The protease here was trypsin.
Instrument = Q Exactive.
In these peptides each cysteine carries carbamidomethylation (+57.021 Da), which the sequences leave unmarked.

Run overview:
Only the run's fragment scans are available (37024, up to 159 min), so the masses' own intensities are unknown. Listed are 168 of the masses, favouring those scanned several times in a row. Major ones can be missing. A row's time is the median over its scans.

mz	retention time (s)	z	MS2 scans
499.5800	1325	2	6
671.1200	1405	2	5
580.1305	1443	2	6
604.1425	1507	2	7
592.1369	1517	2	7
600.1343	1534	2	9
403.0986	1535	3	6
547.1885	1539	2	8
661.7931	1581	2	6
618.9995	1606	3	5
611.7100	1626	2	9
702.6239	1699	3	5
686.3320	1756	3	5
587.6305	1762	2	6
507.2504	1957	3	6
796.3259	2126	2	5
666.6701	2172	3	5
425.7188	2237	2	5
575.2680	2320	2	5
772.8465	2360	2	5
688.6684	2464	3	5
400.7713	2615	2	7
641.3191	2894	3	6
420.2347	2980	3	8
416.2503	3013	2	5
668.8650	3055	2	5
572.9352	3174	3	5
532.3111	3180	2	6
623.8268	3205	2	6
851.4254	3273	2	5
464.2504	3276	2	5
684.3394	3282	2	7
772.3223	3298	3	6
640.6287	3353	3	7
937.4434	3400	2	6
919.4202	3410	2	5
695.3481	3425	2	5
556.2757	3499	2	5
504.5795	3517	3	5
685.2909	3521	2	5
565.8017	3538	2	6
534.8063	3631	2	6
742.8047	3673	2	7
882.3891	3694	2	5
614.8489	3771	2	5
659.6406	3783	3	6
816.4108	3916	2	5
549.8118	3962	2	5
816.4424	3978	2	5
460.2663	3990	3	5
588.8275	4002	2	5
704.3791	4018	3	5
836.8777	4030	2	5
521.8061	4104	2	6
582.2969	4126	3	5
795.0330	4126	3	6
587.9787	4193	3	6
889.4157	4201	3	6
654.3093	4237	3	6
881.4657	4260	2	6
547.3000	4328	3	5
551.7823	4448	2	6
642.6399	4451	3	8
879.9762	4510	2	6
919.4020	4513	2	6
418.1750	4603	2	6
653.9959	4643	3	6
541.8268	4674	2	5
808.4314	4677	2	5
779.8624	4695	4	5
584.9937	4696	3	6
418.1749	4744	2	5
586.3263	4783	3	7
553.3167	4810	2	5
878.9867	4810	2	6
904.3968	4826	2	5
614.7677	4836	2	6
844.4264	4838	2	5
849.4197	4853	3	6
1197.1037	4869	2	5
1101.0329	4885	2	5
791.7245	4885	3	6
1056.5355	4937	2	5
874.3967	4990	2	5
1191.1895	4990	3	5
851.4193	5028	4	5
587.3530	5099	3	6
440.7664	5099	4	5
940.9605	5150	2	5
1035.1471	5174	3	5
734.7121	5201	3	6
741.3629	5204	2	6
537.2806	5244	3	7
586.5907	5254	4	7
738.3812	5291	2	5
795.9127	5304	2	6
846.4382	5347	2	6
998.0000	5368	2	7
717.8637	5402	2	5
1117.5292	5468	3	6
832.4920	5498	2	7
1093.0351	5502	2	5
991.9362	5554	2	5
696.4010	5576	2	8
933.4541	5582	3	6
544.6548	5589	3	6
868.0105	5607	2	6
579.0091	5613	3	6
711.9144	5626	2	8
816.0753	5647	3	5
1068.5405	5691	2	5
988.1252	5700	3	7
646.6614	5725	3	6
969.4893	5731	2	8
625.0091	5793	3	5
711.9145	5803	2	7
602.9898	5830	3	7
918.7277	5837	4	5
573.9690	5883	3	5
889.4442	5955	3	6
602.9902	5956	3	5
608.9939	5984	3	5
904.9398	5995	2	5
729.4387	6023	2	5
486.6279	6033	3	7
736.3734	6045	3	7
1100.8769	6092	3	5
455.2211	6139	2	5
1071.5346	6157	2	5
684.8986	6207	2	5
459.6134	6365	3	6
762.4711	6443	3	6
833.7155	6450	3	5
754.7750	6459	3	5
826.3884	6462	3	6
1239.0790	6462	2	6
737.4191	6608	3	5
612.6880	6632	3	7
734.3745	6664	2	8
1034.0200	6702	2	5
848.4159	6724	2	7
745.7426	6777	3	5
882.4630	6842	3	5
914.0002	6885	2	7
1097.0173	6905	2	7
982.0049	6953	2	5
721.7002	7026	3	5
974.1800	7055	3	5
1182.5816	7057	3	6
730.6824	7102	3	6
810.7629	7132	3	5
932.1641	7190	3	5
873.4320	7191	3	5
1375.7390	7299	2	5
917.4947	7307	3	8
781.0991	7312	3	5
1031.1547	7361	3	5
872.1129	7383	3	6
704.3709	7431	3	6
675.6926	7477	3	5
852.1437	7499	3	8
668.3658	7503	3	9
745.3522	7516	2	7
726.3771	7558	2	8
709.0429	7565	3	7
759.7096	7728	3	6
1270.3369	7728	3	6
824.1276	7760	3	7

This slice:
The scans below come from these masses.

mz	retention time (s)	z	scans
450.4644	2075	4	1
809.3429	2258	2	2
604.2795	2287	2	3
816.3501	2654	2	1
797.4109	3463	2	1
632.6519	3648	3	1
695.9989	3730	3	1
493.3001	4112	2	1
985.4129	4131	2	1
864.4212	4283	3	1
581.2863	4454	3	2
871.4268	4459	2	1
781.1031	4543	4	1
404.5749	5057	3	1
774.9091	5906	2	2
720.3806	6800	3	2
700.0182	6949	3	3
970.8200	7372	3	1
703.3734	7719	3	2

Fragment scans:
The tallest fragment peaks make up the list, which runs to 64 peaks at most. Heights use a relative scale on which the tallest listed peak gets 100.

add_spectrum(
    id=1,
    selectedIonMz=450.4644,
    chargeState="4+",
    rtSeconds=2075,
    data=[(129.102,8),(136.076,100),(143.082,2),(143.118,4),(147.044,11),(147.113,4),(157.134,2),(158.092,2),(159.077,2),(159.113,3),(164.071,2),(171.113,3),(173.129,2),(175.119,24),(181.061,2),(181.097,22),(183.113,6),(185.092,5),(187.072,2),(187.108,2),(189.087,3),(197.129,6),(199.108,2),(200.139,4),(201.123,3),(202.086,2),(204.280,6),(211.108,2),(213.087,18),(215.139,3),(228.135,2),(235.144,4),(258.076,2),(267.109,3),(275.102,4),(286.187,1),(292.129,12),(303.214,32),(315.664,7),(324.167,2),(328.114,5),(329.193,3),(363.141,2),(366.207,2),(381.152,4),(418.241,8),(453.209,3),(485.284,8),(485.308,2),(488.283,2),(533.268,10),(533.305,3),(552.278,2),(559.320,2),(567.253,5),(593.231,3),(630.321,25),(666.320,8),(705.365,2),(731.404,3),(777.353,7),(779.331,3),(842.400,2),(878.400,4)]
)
Fragment matches:
  175.119 y1
  303.214 y2
  418.241 y3
  533.268 y4
  630.321 y5
  315.664 y5(2+)
  842.400 y7
  292.129 b2
  158.092 y1-NH3
  286.187 y2-NH3
  275.102 b2-NH3
  159.113 int. VS-CO
  185.092 int. PD-CO
  187.108 int. VS
  200.139 int. QV-CO
  213.087 int. PD
  228.135 int. QV
  267.109 int. HE
  324.167 int. SVH
  328.114 int. DPD
  363.141 int. HEN-H2O
  381.152 int. HEN
  453.209 int. SVHE
  136.076 imm(Y)
Top candidate: YQVSVHENPDPDDKR - confident

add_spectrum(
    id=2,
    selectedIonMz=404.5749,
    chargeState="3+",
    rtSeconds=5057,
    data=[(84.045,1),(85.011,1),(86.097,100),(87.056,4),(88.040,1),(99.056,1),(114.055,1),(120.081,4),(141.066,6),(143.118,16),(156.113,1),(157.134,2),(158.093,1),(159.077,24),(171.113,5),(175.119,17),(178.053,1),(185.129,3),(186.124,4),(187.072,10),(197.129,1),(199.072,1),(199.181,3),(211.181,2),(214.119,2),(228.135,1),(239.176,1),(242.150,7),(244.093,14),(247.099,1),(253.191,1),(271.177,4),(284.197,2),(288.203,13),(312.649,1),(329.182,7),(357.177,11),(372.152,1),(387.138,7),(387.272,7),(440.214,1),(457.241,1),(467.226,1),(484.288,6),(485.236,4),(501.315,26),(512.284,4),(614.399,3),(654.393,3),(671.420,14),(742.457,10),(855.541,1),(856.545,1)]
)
Fragment matches:
  175.119 y1
  288.203 y2
  387.272 y3
  501.315 y4
  614.399 y5
  671.420 y6
  742.457 y7
  855.541 y8
  187.072 b2
  244.093 b3
  357.177 b4
  158.093 y1-NH3
  271.177 y2-NH3
  484.288 y4-NH3
  654.393 y6-NH3
  88.040 a1
  159.077 a2
  329.182 a4
  143.118 int. GI-CO
  157.134 int. IA-CO
  171.113 int. GI
  185.129 int. IA
  186.124 int. NV-CO
  214.119 int. NV
  228.135 int. LN
  242.150 int. AGI
  284.197 int. GII
  86.097 imm(L/I)
  87.056 imm(N)
  856.545 y8 iso1
Top candidate: DAGIIAGLNVLR - confident

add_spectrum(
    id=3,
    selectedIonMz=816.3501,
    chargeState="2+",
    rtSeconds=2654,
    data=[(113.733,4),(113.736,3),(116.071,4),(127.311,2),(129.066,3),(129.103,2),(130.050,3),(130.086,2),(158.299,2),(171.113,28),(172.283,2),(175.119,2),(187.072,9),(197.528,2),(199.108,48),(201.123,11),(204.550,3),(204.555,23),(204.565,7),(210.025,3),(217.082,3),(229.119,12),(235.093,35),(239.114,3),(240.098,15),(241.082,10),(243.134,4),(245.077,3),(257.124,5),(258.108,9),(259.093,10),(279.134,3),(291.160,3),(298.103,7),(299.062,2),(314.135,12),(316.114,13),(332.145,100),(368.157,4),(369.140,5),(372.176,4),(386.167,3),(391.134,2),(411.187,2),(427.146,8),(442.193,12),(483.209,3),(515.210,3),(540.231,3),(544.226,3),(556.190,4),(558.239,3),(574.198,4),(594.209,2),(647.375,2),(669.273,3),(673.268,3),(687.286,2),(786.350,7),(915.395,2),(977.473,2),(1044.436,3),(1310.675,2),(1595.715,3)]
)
Fragment matches:
  235.093 y2
  332.145 y3
  229.119 b2
  372.176 b3
  558.239 b5
  687.286 b6
  786.350 b7
  915.395 b8
  1044.436 b9
  217.082 y2-H2O
  314.135 y3-H2O
  442.193 y4-H2O
  411.187 b4-H2O
  540.231 b5-H2O
  669.273 b6-H2O
  201.123 a2
  171.113 int. PT-CO
  187.072 int. GE
  199.108 int. PT
  240.098 int. EQ-H2O
  241.082 int. EE-H2O
  257.124 int. QQ
  258.108 int. EQ
  259.093 int. EE
  298.103 int. GEE-H2O
  316.114 int. GEE
  368.157 int. EQQ-H2O
  386.167 int. EQQ
  515.210 int. EEQQ
Top candidate: VEE(+14.02)GEEVEEQQPTD - tentative / VE(+14.02)EGEEVEEQQPTD - doubtful
Localization is not certain.

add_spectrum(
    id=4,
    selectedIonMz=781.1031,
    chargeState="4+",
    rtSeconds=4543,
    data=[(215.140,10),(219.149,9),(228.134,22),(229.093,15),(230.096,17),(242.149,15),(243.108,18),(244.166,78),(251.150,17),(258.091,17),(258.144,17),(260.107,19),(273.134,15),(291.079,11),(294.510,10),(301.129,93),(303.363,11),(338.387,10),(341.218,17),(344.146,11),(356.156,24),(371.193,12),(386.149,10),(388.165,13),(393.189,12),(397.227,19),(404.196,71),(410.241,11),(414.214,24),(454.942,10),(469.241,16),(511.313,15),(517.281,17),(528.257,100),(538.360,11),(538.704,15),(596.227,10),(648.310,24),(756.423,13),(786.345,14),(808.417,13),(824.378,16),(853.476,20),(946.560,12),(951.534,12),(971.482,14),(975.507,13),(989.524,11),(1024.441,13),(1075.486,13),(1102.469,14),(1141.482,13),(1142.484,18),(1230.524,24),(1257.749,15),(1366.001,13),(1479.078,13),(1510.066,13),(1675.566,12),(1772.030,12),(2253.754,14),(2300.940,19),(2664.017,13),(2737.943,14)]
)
Fragment matches:
  244.166 y2
  404.196 y3
  517.281 y4
  824.378 y6
  1102.469 y8
  1230.524 y9
  301.129 b2
  414.214 b3
  528.257 b4
  1141.482 b10
  273.134 a2
  228.134 int. GGI
  229.093 int. NGG
  341.218 int. VQL
  386.149 int. PCQ
  388.165 int. CVQ
  1142.484 b10 iso1
Top candidate: YHLNPCQNGGICVQLHQDYFCICPK - fairly confident

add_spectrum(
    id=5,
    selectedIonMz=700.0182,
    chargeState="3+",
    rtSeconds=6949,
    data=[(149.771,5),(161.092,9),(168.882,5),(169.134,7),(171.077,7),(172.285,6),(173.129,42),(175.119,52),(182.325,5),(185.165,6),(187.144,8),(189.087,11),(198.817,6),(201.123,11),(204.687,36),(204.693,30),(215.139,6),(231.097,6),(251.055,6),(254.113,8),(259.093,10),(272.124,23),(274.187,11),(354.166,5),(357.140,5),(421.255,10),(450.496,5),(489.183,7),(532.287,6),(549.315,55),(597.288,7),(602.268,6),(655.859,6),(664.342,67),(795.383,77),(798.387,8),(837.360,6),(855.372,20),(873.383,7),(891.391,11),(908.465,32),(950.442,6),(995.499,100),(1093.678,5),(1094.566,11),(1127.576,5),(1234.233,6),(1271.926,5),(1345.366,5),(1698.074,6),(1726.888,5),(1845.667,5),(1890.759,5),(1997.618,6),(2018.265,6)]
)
Fragment matches:
  175.119 y1
  274.187 y2
  421.255 y3
  549.315 y4
  664.342 y5
  795.383 y6
  908.465 y7
  995.499 y8
  1094.566 y9
  189.087 b2
  891.391 b8
  532.287 y4-NH3
  171.077 b2-H2O
  272.124 b3-H2O
  873.383 b8-H2O
  161.092 a2
  173.129 int. SL-CO
  187.144 int. TL-CO
  201.123 int. SL
  215.139 int. TL
  231.097 int. TE
  259.093 int. EE
  489.183 int. TEEE
Top candidate: STTLTEEELVSLMDQFVR - confident

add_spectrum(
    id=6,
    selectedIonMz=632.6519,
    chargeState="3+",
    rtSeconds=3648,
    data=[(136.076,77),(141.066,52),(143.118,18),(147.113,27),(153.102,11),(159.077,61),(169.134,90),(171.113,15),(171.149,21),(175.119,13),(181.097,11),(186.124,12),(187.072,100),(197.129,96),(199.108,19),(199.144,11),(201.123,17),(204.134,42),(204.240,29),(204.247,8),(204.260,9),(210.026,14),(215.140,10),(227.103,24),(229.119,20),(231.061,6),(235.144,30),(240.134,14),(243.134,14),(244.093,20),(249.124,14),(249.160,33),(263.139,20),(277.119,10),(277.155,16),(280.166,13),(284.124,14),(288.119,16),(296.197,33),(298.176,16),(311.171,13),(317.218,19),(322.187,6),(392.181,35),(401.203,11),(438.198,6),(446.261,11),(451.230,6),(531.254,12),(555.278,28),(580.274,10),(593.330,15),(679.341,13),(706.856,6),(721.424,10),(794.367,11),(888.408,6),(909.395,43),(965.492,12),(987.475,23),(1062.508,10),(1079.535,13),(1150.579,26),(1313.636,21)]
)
Fragment matches:
  147.113 y1
  204.134 y2
  317.218 y3
  446.261 y4
  593.330 y5
  721.424 y6
  965.492 y8
  1079.535 y9
  1150.579 y10
  1313.636 y11
  706.856 y12(2+)
  187.072 b2
  288.119 b3
  186.124 y2-H2O
  1062.508 y9-NH3
  159.077 a2
  280.166 int. TPV-H2O
  296.197 int. PVV
  298.176 int. TPV
  136.076 imm(Y)
Top candidate: GETPVVYANDEKFEIGK - confident

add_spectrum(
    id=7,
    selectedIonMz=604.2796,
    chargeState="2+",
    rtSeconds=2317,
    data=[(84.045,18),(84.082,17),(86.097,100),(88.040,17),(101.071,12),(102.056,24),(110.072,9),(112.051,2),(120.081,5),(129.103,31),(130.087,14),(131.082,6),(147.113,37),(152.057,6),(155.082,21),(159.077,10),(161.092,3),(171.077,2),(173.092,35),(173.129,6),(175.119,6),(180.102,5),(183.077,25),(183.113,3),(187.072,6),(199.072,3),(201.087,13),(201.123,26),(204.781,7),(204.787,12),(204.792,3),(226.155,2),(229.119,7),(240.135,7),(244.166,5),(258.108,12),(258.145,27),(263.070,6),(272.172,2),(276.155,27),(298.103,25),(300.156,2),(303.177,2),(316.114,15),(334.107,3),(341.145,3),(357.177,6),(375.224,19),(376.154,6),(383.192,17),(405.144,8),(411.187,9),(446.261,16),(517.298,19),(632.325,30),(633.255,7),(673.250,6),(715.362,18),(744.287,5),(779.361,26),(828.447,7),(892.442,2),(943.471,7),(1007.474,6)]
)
Fragment matches:
  147.113 y1
  276.155 y2
  375.224 y3
  446.261 y4
  517.298 y5
  632.325 y6
  779.361 y7
  892.442 y8
  1007.474 y9
  201.087 b2
  316.114 b3
  129.103 y1-H2O
  130.087 y1-NH3
  258.145 y2-H2O
  715.362 y7-CH4SO
  828.447 y8-CH4SO
  943.471 y9-CH4SO
  183.077 b2-H2O
  298.103 b3-H2O
  411.187 b4-H2O
  673.250 b6-H2O
  744.287 b7-H2O
  102.056 a1
  173.092 a2
  159.077 int. AD-CO
  187.072 int. AD
  201.123 int. DL-CO
  229.119 int. DL
  258.108 int. DAA
  263.070 int. M(+15.99)D
  300.156 int. ADL
  334.107 int. M(+15.99)DA
  357.177 int. DAAV
  376.154 int. DLM(+15.99)
  405.144 int. M(+15.99)DAA
  84.045 imm(E-H2O)
  84.082 imm(K-NH3)
  86.097 imm(L/I)
  88.040 imm(D)
Top candidate: EADLM(+15.99)DAAVEK - confident

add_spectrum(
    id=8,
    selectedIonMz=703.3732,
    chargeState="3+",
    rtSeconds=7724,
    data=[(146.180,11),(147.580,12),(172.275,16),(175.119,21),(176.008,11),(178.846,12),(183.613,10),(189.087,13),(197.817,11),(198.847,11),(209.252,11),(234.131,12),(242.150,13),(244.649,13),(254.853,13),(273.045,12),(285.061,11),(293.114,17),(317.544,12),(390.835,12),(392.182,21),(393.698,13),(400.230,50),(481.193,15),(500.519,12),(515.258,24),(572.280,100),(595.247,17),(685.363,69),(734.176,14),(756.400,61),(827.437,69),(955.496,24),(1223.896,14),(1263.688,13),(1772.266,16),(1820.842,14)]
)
Fragment matches:
  175.119 y1
  400.230 y3
  515.258 y4
  572.280 y5
  685.363 y6
  756.400 y7
  827.437 y8
  955.496 y9
  189.087 b2
  481.193 b4
  242.150 int. IQ
  293.114 int. YE
  392.182 int. YEV
Top candidate: STYEVLLSFIQAAIGDQPR - confident

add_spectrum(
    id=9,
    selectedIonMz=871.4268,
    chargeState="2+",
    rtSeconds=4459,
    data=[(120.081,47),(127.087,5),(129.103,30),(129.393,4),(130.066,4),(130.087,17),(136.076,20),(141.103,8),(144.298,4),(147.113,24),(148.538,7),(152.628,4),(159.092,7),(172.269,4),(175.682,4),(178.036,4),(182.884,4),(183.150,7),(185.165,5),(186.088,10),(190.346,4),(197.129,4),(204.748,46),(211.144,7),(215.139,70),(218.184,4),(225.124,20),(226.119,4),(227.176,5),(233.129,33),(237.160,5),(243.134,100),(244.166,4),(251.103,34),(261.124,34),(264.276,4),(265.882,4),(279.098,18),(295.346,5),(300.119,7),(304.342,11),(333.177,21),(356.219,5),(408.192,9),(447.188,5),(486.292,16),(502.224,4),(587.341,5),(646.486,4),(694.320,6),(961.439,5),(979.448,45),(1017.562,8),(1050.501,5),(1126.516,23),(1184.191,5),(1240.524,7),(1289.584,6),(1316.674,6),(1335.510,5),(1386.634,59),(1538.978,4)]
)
Fragment matches:
  147.113 y1
  333.177 y3
  979.448 y8
  1126.516 y9
  1289.584 y10
  1386.634 y11
  243.134 b2
  356.219 b3
  129.103 y1-H2O
  130.087 y1-NH3
  961.439 y8-H2O
  225.124 b2-H2O
  215.139 a2
  183.150 int. LP-CO
  211.144 int. LP
  227.176 int. LL
  233.129 int. PY-CO
  261.124 int. PY
  408.192 int. PYF
  120.081 imm(F)
  136.076 imm(Y)
Top candidate: ELLPYFPYRDDGEK - confident

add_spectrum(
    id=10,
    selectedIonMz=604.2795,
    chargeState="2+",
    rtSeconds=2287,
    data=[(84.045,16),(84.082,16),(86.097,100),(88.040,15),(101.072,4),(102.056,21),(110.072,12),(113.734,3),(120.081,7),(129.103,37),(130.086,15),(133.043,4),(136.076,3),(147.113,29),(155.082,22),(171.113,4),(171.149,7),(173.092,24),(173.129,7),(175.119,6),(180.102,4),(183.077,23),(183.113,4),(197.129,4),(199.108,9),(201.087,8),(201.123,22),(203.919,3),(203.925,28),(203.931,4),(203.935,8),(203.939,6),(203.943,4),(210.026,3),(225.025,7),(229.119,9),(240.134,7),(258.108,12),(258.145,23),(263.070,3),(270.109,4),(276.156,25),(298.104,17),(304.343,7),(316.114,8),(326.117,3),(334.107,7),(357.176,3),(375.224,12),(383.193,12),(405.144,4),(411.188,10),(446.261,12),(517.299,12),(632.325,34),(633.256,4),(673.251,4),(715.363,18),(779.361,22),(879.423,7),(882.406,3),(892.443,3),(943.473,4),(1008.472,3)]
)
The same precursor as scan 7 and at about the same time. The peaks in common include scan 7's y1, y2, y3, y4, y5, y6, y7 and y8.
Fragment matches:
  147.113 y1
  276.156 y2
  375.224 y3
  446.261 y4
  517.299 y5
  632.325 y6
  779.361 y7
  892.443 y8
  201.087 b2
  316.114 b3
  129.103 y1-H2O
  130.086 y1-NH3
  258.145 y2-H2O
  715.363 y7-CH4SO
  943.473 y9-CH4SO
  183.077 b2-H2O
  298.104 b3-H2O
  411.188 b4-H2O
  673.251 b6-H2O
  102.056 a1
  173.092 a2
  171.113 int. AV
  201.123 int. DL-CO
  229.119 int. DL
  258.108 int. DAA
  263.070 int. M(+15.99)D
  334.107 int. M(+15.99)DA
  357.176 int. DAAV
  405.144 int. M(+15.99)DAA
  84.045 imm(E-H2O)
  84.082 imm(K-NH3)
  86.097 imm(L/I)
  88.040 imm(D)
Top candidate: EADLM(+15.99)DAAVEK - confident

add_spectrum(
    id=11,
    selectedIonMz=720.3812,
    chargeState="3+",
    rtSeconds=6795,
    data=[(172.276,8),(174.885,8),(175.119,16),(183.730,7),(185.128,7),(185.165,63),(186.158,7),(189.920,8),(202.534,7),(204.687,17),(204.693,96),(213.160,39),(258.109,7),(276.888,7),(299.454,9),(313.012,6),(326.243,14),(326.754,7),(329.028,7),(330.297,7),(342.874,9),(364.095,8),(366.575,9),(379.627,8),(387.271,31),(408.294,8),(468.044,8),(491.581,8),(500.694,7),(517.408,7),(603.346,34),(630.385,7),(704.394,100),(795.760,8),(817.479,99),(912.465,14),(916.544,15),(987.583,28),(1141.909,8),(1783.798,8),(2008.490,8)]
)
Fragment matches:
  175.119 y1
  387.271 y3
  603.346 y5
  704.394 y6
  817.479 y7
  916.544 y8
  987.583 y9
  213.160 b2
  326.243 b3
  912.465 b9
  185.165 a2
  185.128 int. LA
  258.109 int. AEG
Top candidate: VILAEGAEEMEAVITTDVLR - confident

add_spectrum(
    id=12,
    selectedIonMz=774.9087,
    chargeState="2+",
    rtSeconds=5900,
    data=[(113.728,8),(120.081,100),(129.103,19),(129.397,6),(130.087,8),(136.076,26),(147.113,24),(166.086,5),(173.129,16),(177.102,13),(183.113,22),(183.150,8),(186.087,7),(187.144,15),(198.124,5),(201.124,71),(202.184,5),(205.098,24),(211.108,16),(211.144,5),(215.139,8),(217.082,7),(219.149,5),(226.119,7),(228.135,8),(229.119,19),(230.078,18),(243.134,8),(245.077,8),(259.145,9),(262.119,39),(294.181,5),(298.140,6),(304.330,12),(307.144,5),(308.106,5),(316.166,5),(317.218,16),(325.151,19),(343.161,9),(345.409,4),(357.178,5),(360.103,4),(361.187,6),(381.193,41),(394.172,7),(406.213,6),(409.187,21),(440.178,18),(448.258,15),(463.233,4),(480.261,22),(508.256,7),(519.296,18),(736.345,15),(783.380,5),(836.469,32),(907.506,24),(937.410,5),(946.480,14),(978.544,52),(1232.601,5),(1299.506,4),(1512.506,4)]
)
Fragment matches:
  147.113 y1
  317.218 y3
  448.258 y4
  519.296 y5
  836.469 y8
  907.506 y9
  978.544 y10
  229.119 b2
  343.161 b3
  1232.601 b12
  129.103 y1-H2O
  130.087 y1-NH3
  211.108 b2-H2O
  325.151 b3-H2O
  440.178 b4-H2O
  201.124 a2
  177.102 int. GF-CO
  205.098 int. GF
  230.078 int. ND
  120.081 imm(F)
Top candidate: EVNDLAAGFLAMGLK - confident

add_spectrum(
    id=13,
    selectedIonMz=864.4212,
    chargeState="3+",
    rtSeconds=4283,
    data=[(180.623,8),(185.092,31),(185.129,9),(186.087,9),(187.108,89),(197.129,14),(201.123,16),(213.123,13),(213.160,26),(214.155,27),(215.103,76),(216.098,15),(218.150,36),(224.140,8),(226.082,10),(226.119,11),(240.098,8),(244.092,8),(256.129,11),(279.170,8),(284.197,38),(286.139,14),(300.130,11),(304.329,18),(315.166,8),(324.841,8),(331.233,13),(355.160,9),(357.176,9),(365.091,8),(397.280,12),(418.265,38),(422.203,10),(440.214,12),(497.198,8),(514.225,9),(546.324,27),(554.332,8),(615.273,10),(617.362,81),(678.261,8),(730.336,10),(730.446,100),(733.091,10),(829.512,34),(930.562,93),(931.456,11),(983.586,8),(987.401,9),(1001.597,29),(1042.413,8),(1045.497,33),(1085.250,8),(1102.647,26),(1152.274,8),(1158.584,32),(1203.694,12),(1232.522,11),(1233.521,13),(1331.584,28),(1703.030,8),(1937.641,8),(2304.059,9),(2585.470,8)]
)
Fragment matches:
  218.150 y2
  331.233 y3
  418.265 y4
  546.324 y5
  617.362 y6
  730.446 y7
  829.512 y8
  930.562 y9
  1001.597 y10
  1102.647 y11
  1203.694 y12
  215.103 b2
  286.139 b3
  514.225 b5
  615.273 b6
  987.401 b9
  201.123 y2-NH3
  983.586 y10-H2O
  497.198 b5-NH3
  187.108 a2
  185.129 int. LA
  186.087 int. AN
  213.160 int. VL
  216.098 int. NT
  226.082 int. NE-H2O
  244.092 int. NE
  284.197 int. VLA
  300.130 int. ANN
Top candidate: DVANNTNEEAGDGTTTATVLAQSIAK - confident

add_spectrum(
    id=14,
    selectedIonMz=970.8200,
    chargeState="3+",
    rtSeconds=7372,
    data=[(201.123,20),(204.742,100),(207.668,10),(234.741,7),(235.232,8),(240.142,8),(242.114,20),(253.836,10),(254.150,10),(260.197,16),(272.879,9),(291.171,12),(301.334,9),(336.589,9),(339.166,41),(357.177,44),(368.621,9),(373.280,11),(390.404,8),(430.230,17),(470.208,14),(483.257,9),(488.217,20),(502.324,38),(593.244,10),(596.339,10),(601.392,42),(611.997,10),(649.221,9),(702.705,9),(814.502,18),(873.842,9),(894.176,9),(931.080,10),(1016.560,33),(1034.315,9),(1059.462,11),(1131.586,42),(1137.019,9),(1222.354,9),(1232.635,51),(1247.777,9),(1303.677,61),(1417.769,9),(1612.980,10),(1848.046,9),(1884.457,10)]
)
Fragment matches:
  260.197 y2
  373.280 y3
  502.324 y4
  601.392 y5
  814.502 y7
  1016.560 y9
  1131.586 y10
  1232.635 y11
  1303.677 y12
  357.177 b4-H2O
  488.217 b5-H2O
  201.123 int. VT
Top candidate: SVSTMWSDLGAVTGTLATDSDNVVELIK selected as M+1 - fairly confident

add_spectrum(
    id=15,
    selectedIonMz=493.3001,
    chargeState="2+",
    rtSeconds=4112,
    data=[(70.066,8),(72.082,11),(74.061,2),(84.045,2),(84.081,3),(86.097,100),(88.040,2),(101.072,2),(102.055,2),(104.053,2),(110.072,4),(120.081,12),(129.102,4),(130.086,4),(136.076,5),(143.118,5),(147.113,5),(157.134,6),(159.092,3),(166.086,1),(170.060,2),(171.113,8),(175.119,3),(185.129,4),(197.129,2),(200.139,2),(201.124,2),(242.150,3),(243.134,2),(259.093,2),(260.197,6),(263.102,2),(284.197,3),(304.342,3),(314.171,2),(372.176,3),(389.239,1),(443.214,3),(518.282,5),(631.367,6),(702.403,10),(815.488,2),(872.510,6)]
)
Fragment matches:
  147.113 y1
  260.197 y2
  389.239 y3
  518.282 y4
  631.367 y5
  702.403 y6
  815.488 y7
  872.510 y8
  171.113 b2
  284.197 b3
  129.102 y1-H2O
  130.086 y1-NH3
  143.118 a2
  157.134 int. LA-CO
  185.129 int. LA
  242.150 int. GLA
  243.134 int. IE
  259.093 int. EE
  314.171 int. AIE
  372.176 int. IEE
  443.214 int. AIEE
  84.045 imm(E-H2O)
  84.081 imm(K-NH3)
  86.097 imm(L/I)
  102.055 imm(E)
Top candidate: LGLAIEEIK - confident

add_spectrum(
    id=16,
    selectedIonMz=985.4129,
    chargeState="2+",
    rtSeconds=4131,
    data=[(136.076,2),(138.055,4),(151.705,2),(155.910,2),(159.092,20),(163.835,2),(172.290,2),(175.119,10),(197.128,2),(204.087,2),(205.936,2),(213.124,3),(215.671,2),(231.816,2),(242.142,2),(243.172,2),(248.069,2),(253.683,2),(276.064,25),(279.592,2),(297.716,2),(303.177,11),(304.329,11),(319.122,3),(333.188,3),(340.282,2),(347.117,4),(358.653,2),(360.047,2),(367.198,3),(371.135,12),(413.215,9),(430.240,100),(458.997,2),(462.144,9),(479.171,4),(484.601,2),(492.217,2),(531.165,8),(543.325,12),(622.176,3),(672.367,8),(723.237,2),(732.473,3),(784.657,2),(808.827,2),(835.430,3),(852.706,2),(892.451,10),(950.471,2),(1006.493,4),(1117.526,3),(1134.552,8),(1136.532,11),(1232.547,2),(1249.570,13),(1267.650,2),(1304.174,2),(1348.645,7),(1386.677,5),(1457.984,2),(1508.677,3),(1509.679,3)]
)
Fragment matches:
  175.119 y1
  333.188 y3
  430.240 y4
  543.325 y5
  672.367 y6
  835.430 y7
  892.451 y8
  1006.493 y9
  1134.552 y10
  1249.570 y11
  1348.645 y12
  1508.677 y13
  276.064 b2
  462.144 b3
  622.176 b4
  413.215 y4-NH3
  1117.526 y10-NH3
  1232.547 y11-NH3
  248.069 a2
  319.122 int. CW-CO
  347.117 int. CW
  136.076 imm(Y)
  159.092 imm(W)
  1509.679 y13 iso1
Top candidate: DCWCVDQNGYEIPGTR - confident

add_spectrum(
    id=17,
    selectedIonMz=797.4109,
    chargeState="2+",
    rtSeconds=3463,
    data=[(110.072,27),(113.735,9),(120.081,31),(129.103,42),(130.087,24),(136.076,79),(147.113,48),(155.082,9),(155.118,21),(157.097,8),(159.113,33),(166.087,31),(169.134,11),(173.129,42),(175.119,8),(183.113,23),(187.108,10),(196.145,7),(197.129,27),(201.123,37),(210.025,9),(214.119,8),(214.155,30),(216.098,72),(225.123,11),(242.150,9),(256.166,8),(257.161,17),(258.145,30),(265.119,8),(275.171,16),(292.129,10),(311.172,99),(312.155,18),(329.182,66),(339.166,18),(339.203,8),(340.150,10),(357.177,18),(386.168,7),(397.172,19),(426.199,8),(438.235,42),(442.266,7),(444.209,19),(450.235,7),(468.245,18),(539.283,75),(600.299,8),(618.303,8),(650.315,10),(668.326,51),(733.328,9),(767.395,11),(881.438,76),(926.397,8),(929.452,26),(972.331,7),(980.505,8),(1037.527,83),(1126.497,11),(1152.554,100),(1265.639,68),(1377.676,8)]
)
Fragment matches:
  147.113 y1
  275.171 y2
  438.235 y3
  539.283 y4
  668.326 y5
  767.395 y6
  881.438 y7
  980.505 y8
  1037.527 y9
  1152.554 y10
  1265.639 y11
  201.123 b2
  329.182 b3
  442.266 b4
  129.103 y1-H2O
  130.087 y1-NH3
  257.161 y2-H2O
  258.145 y2-NH3
  650.315 y5-H2O
  183.113 b2-H2O
  311.172 b3-H2O
  312.155 b3-NH3
  173.129 a2
  157.097 int. GV
  214.119 int. VN
  214.155 int. QL-CO
  216.098 int. SQ
  242.150 int. QL
  265.119 int. TY
  292.129 int. YQ
  357.177 int. QLD
  386.168 int. DGVN
  444.209 int. SQLD
  136.076 imm(Y)
Top candidate: LSQLDGVNVETYQK - confident

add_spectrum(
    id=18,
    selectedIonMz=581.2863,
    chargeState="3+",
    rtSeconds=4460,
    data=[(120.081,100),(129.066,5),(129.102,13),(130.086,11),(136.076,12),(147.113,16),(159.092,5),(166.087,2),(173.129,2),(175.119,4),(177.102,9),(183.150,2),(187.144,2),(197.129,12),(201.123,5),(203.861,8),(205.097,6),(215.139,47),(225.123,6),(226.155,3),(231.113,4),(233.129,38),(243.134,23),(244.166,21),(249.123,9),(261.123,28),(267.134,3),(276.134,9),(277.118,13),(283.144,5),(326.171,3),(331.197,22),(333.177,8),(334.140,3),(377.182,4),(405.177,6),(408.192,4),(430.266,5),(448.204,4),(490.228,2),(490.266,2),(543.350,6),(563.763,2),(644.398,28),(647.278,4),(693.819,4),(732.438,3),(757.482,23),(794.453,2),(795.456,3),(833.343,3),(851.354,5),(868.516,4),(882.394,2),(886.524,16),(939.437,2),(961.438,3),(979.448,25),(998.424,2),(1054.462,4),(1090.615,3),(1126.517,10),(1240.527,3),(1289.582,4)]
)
The same neutral mass as scan 9, at another charge and at about the same time. The peaks in common include that scan's b2, y1, y3, y8, y9 and y10.
Fragment matches:
  147.113 y1
  333.177 y3
  448.204 y4
  882.394 y7
  979.448 y8
  490.228 y8(2+)
  1126.517 y9
  563.763 y9(2+)
  1289.582 y10
  693.819 y11(2+)
  243.134 b2
  129.102 y1-H2O
  130.086 y1-NH3
  961.438 y8-H2O
  225.123 b2-H2O
  215.139 a2
  233.129 int. PY-CO
  261.123 int. PY
  408.192 int. PYF
  647.278 int. PYRDD
  120.081 imm(F)
  136.076 imm(Y)
Top candidate: ELLPYFPYRDDGEK - confident
Likely co-fragmented peptide: AGFEITLVSPK (2+), giving b2 129.066, y2 244.166, b3 276.134, y3 331.197, b4 405.177, y4 430.266, y5 543.350, y6 644.398, y7 757.482, y8 886.524, y10 1090.615

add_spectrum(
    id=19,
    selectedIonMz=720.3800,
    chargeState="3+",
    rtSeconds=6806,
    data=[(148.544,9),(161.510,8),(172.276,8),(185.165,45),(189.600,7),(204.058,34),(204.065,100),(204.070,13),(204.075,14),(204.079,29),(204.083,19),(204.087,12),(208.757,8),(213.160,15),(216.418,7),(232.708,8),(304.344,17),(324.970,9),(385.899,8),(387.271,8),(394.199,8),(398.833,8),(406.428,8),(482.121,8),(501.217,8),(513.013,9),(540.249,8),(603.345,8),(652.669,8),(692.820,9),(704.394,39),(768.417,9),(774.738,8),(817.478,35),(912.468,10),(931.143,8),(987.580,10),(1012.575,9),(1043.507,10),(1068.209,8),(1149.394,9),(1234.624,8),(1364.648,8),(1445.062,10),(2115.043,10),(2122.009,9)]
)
The same precursor as scan 11 and at about the same time. Shared peaks include that scan's b2, b9, y3, y5, y6, y7 and y9.
Fragment matches:
  387.271 y3
  603.345 y5
  704.394 y6
  817.478 y7
  987.580 y9
  213.160 b2
  912.468 b9
  1043.507 b10
  185.165 a2
Top candidate: VILAEGAEEMEAVITTDVLR - fairly confident

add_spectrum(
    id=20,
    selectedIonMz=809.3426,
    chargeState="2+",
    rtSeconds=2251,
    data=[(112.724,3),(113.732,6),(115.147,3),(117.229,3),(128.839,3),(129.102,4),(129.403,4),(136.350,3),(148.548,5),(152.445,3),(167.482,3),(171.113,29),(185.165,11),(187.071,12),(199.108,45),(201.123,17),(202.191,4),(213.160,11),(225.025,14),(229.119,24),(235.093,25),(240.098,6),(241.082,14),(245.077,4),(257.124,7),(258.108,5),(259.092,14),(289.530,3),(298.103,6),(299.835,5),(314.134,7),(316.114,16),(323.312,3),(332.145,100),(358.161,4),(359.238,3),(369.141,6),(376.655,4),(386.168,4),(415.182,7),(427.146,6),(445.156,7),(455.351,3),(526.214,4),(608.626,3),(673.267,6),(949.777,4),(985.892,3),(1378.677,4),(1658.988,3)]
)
Fragment matches:
  235.093 y2
  332.145 y3
  229.119 b2
  358.161 b3
  415.182 b4
  673.267 b6
  314.134 y3-H2O
  526.214 b5-H2O
  201.123 a2
  298.103 int. EEG-H2O
  316.114 int. EEG
  386.168 int. EQQ
  445.156 int. EEGE
Top candidate: VEEGEEVEEQQPTD - fairly confident

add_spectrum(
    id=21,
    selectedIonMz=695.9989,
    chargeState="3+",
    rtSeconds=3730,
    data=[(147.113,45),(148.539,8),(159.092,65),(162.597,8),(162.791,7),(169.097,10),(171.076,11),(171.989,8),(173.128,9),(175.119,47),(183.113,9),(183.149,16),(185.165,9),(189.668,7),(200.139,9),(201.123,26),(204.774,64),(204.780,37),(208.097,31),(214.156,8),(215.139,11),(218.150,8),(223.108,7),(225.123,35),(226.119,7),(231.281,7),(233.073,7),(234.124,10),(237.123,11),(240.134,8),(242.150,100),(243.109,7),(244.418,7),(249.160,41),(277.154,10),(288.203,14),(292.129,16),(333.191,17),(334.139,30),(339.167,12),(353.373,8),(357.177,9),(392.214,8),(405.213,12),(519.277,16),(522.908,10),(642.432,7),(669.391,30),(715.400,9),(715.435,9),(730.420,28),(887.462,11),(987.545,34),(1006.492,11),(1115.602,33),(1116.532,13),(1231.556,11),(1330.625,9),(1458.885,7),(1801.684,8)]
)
Fragment matches:
  147.113 y1
  333.191 y2
  887.462 y6
  1116.532 y8
  1231.556 y9
  1330.625 y10
  242.150 b2
  405.213 b3
  225.123 b2-NH3
  214.156 a2
  159.092 imm(W)
Top candidate: LQYSTYVDNDNRFHWK - confident

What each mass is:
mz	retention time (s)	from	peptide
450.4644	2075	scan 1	YQVSVHENPDPDDKR
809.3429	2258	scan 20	VEEGEEVEEQQPTD
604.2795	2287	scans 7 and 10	EADLM(+15.99)DAAVEK
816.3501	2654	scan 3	VEE(+14.02)GEEVEEQQPTD (site uncertain)
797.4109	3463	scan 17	LSQLDGVNVETYQK
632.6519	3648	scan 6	GETPVVYANDEKFEIGK
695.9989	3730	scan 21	LQYSTYVDNDNRFHWK
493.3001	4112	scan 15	LGLAIEEIK
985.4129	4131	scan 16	DCWCVDQNGYEIPGTR
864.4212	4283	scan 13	DVANNTNEEAGDGTTTATVLAQSIAK
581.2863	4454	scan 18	ELLPYFPYRDDGEK
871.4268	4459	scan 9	ELLPYFPYRDDGEK
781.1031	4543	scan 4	YHLNPCQNGGICVQLHQDYFCICPK
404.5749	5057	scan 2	DAGIIAGLNVLR
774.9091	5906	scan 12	EVNDLAAGFLAMGLK
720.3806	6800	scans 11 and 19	VILAEGAEEMEAVITTDVLR
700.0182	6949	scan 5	STTLTEEELVSLMDQFVR
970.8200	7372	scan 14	SVSTMWSDLGAVTGTLATDSDNVVELIK selected as M+1
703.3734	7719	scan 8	STYEVLLSFIQAAIGDQPR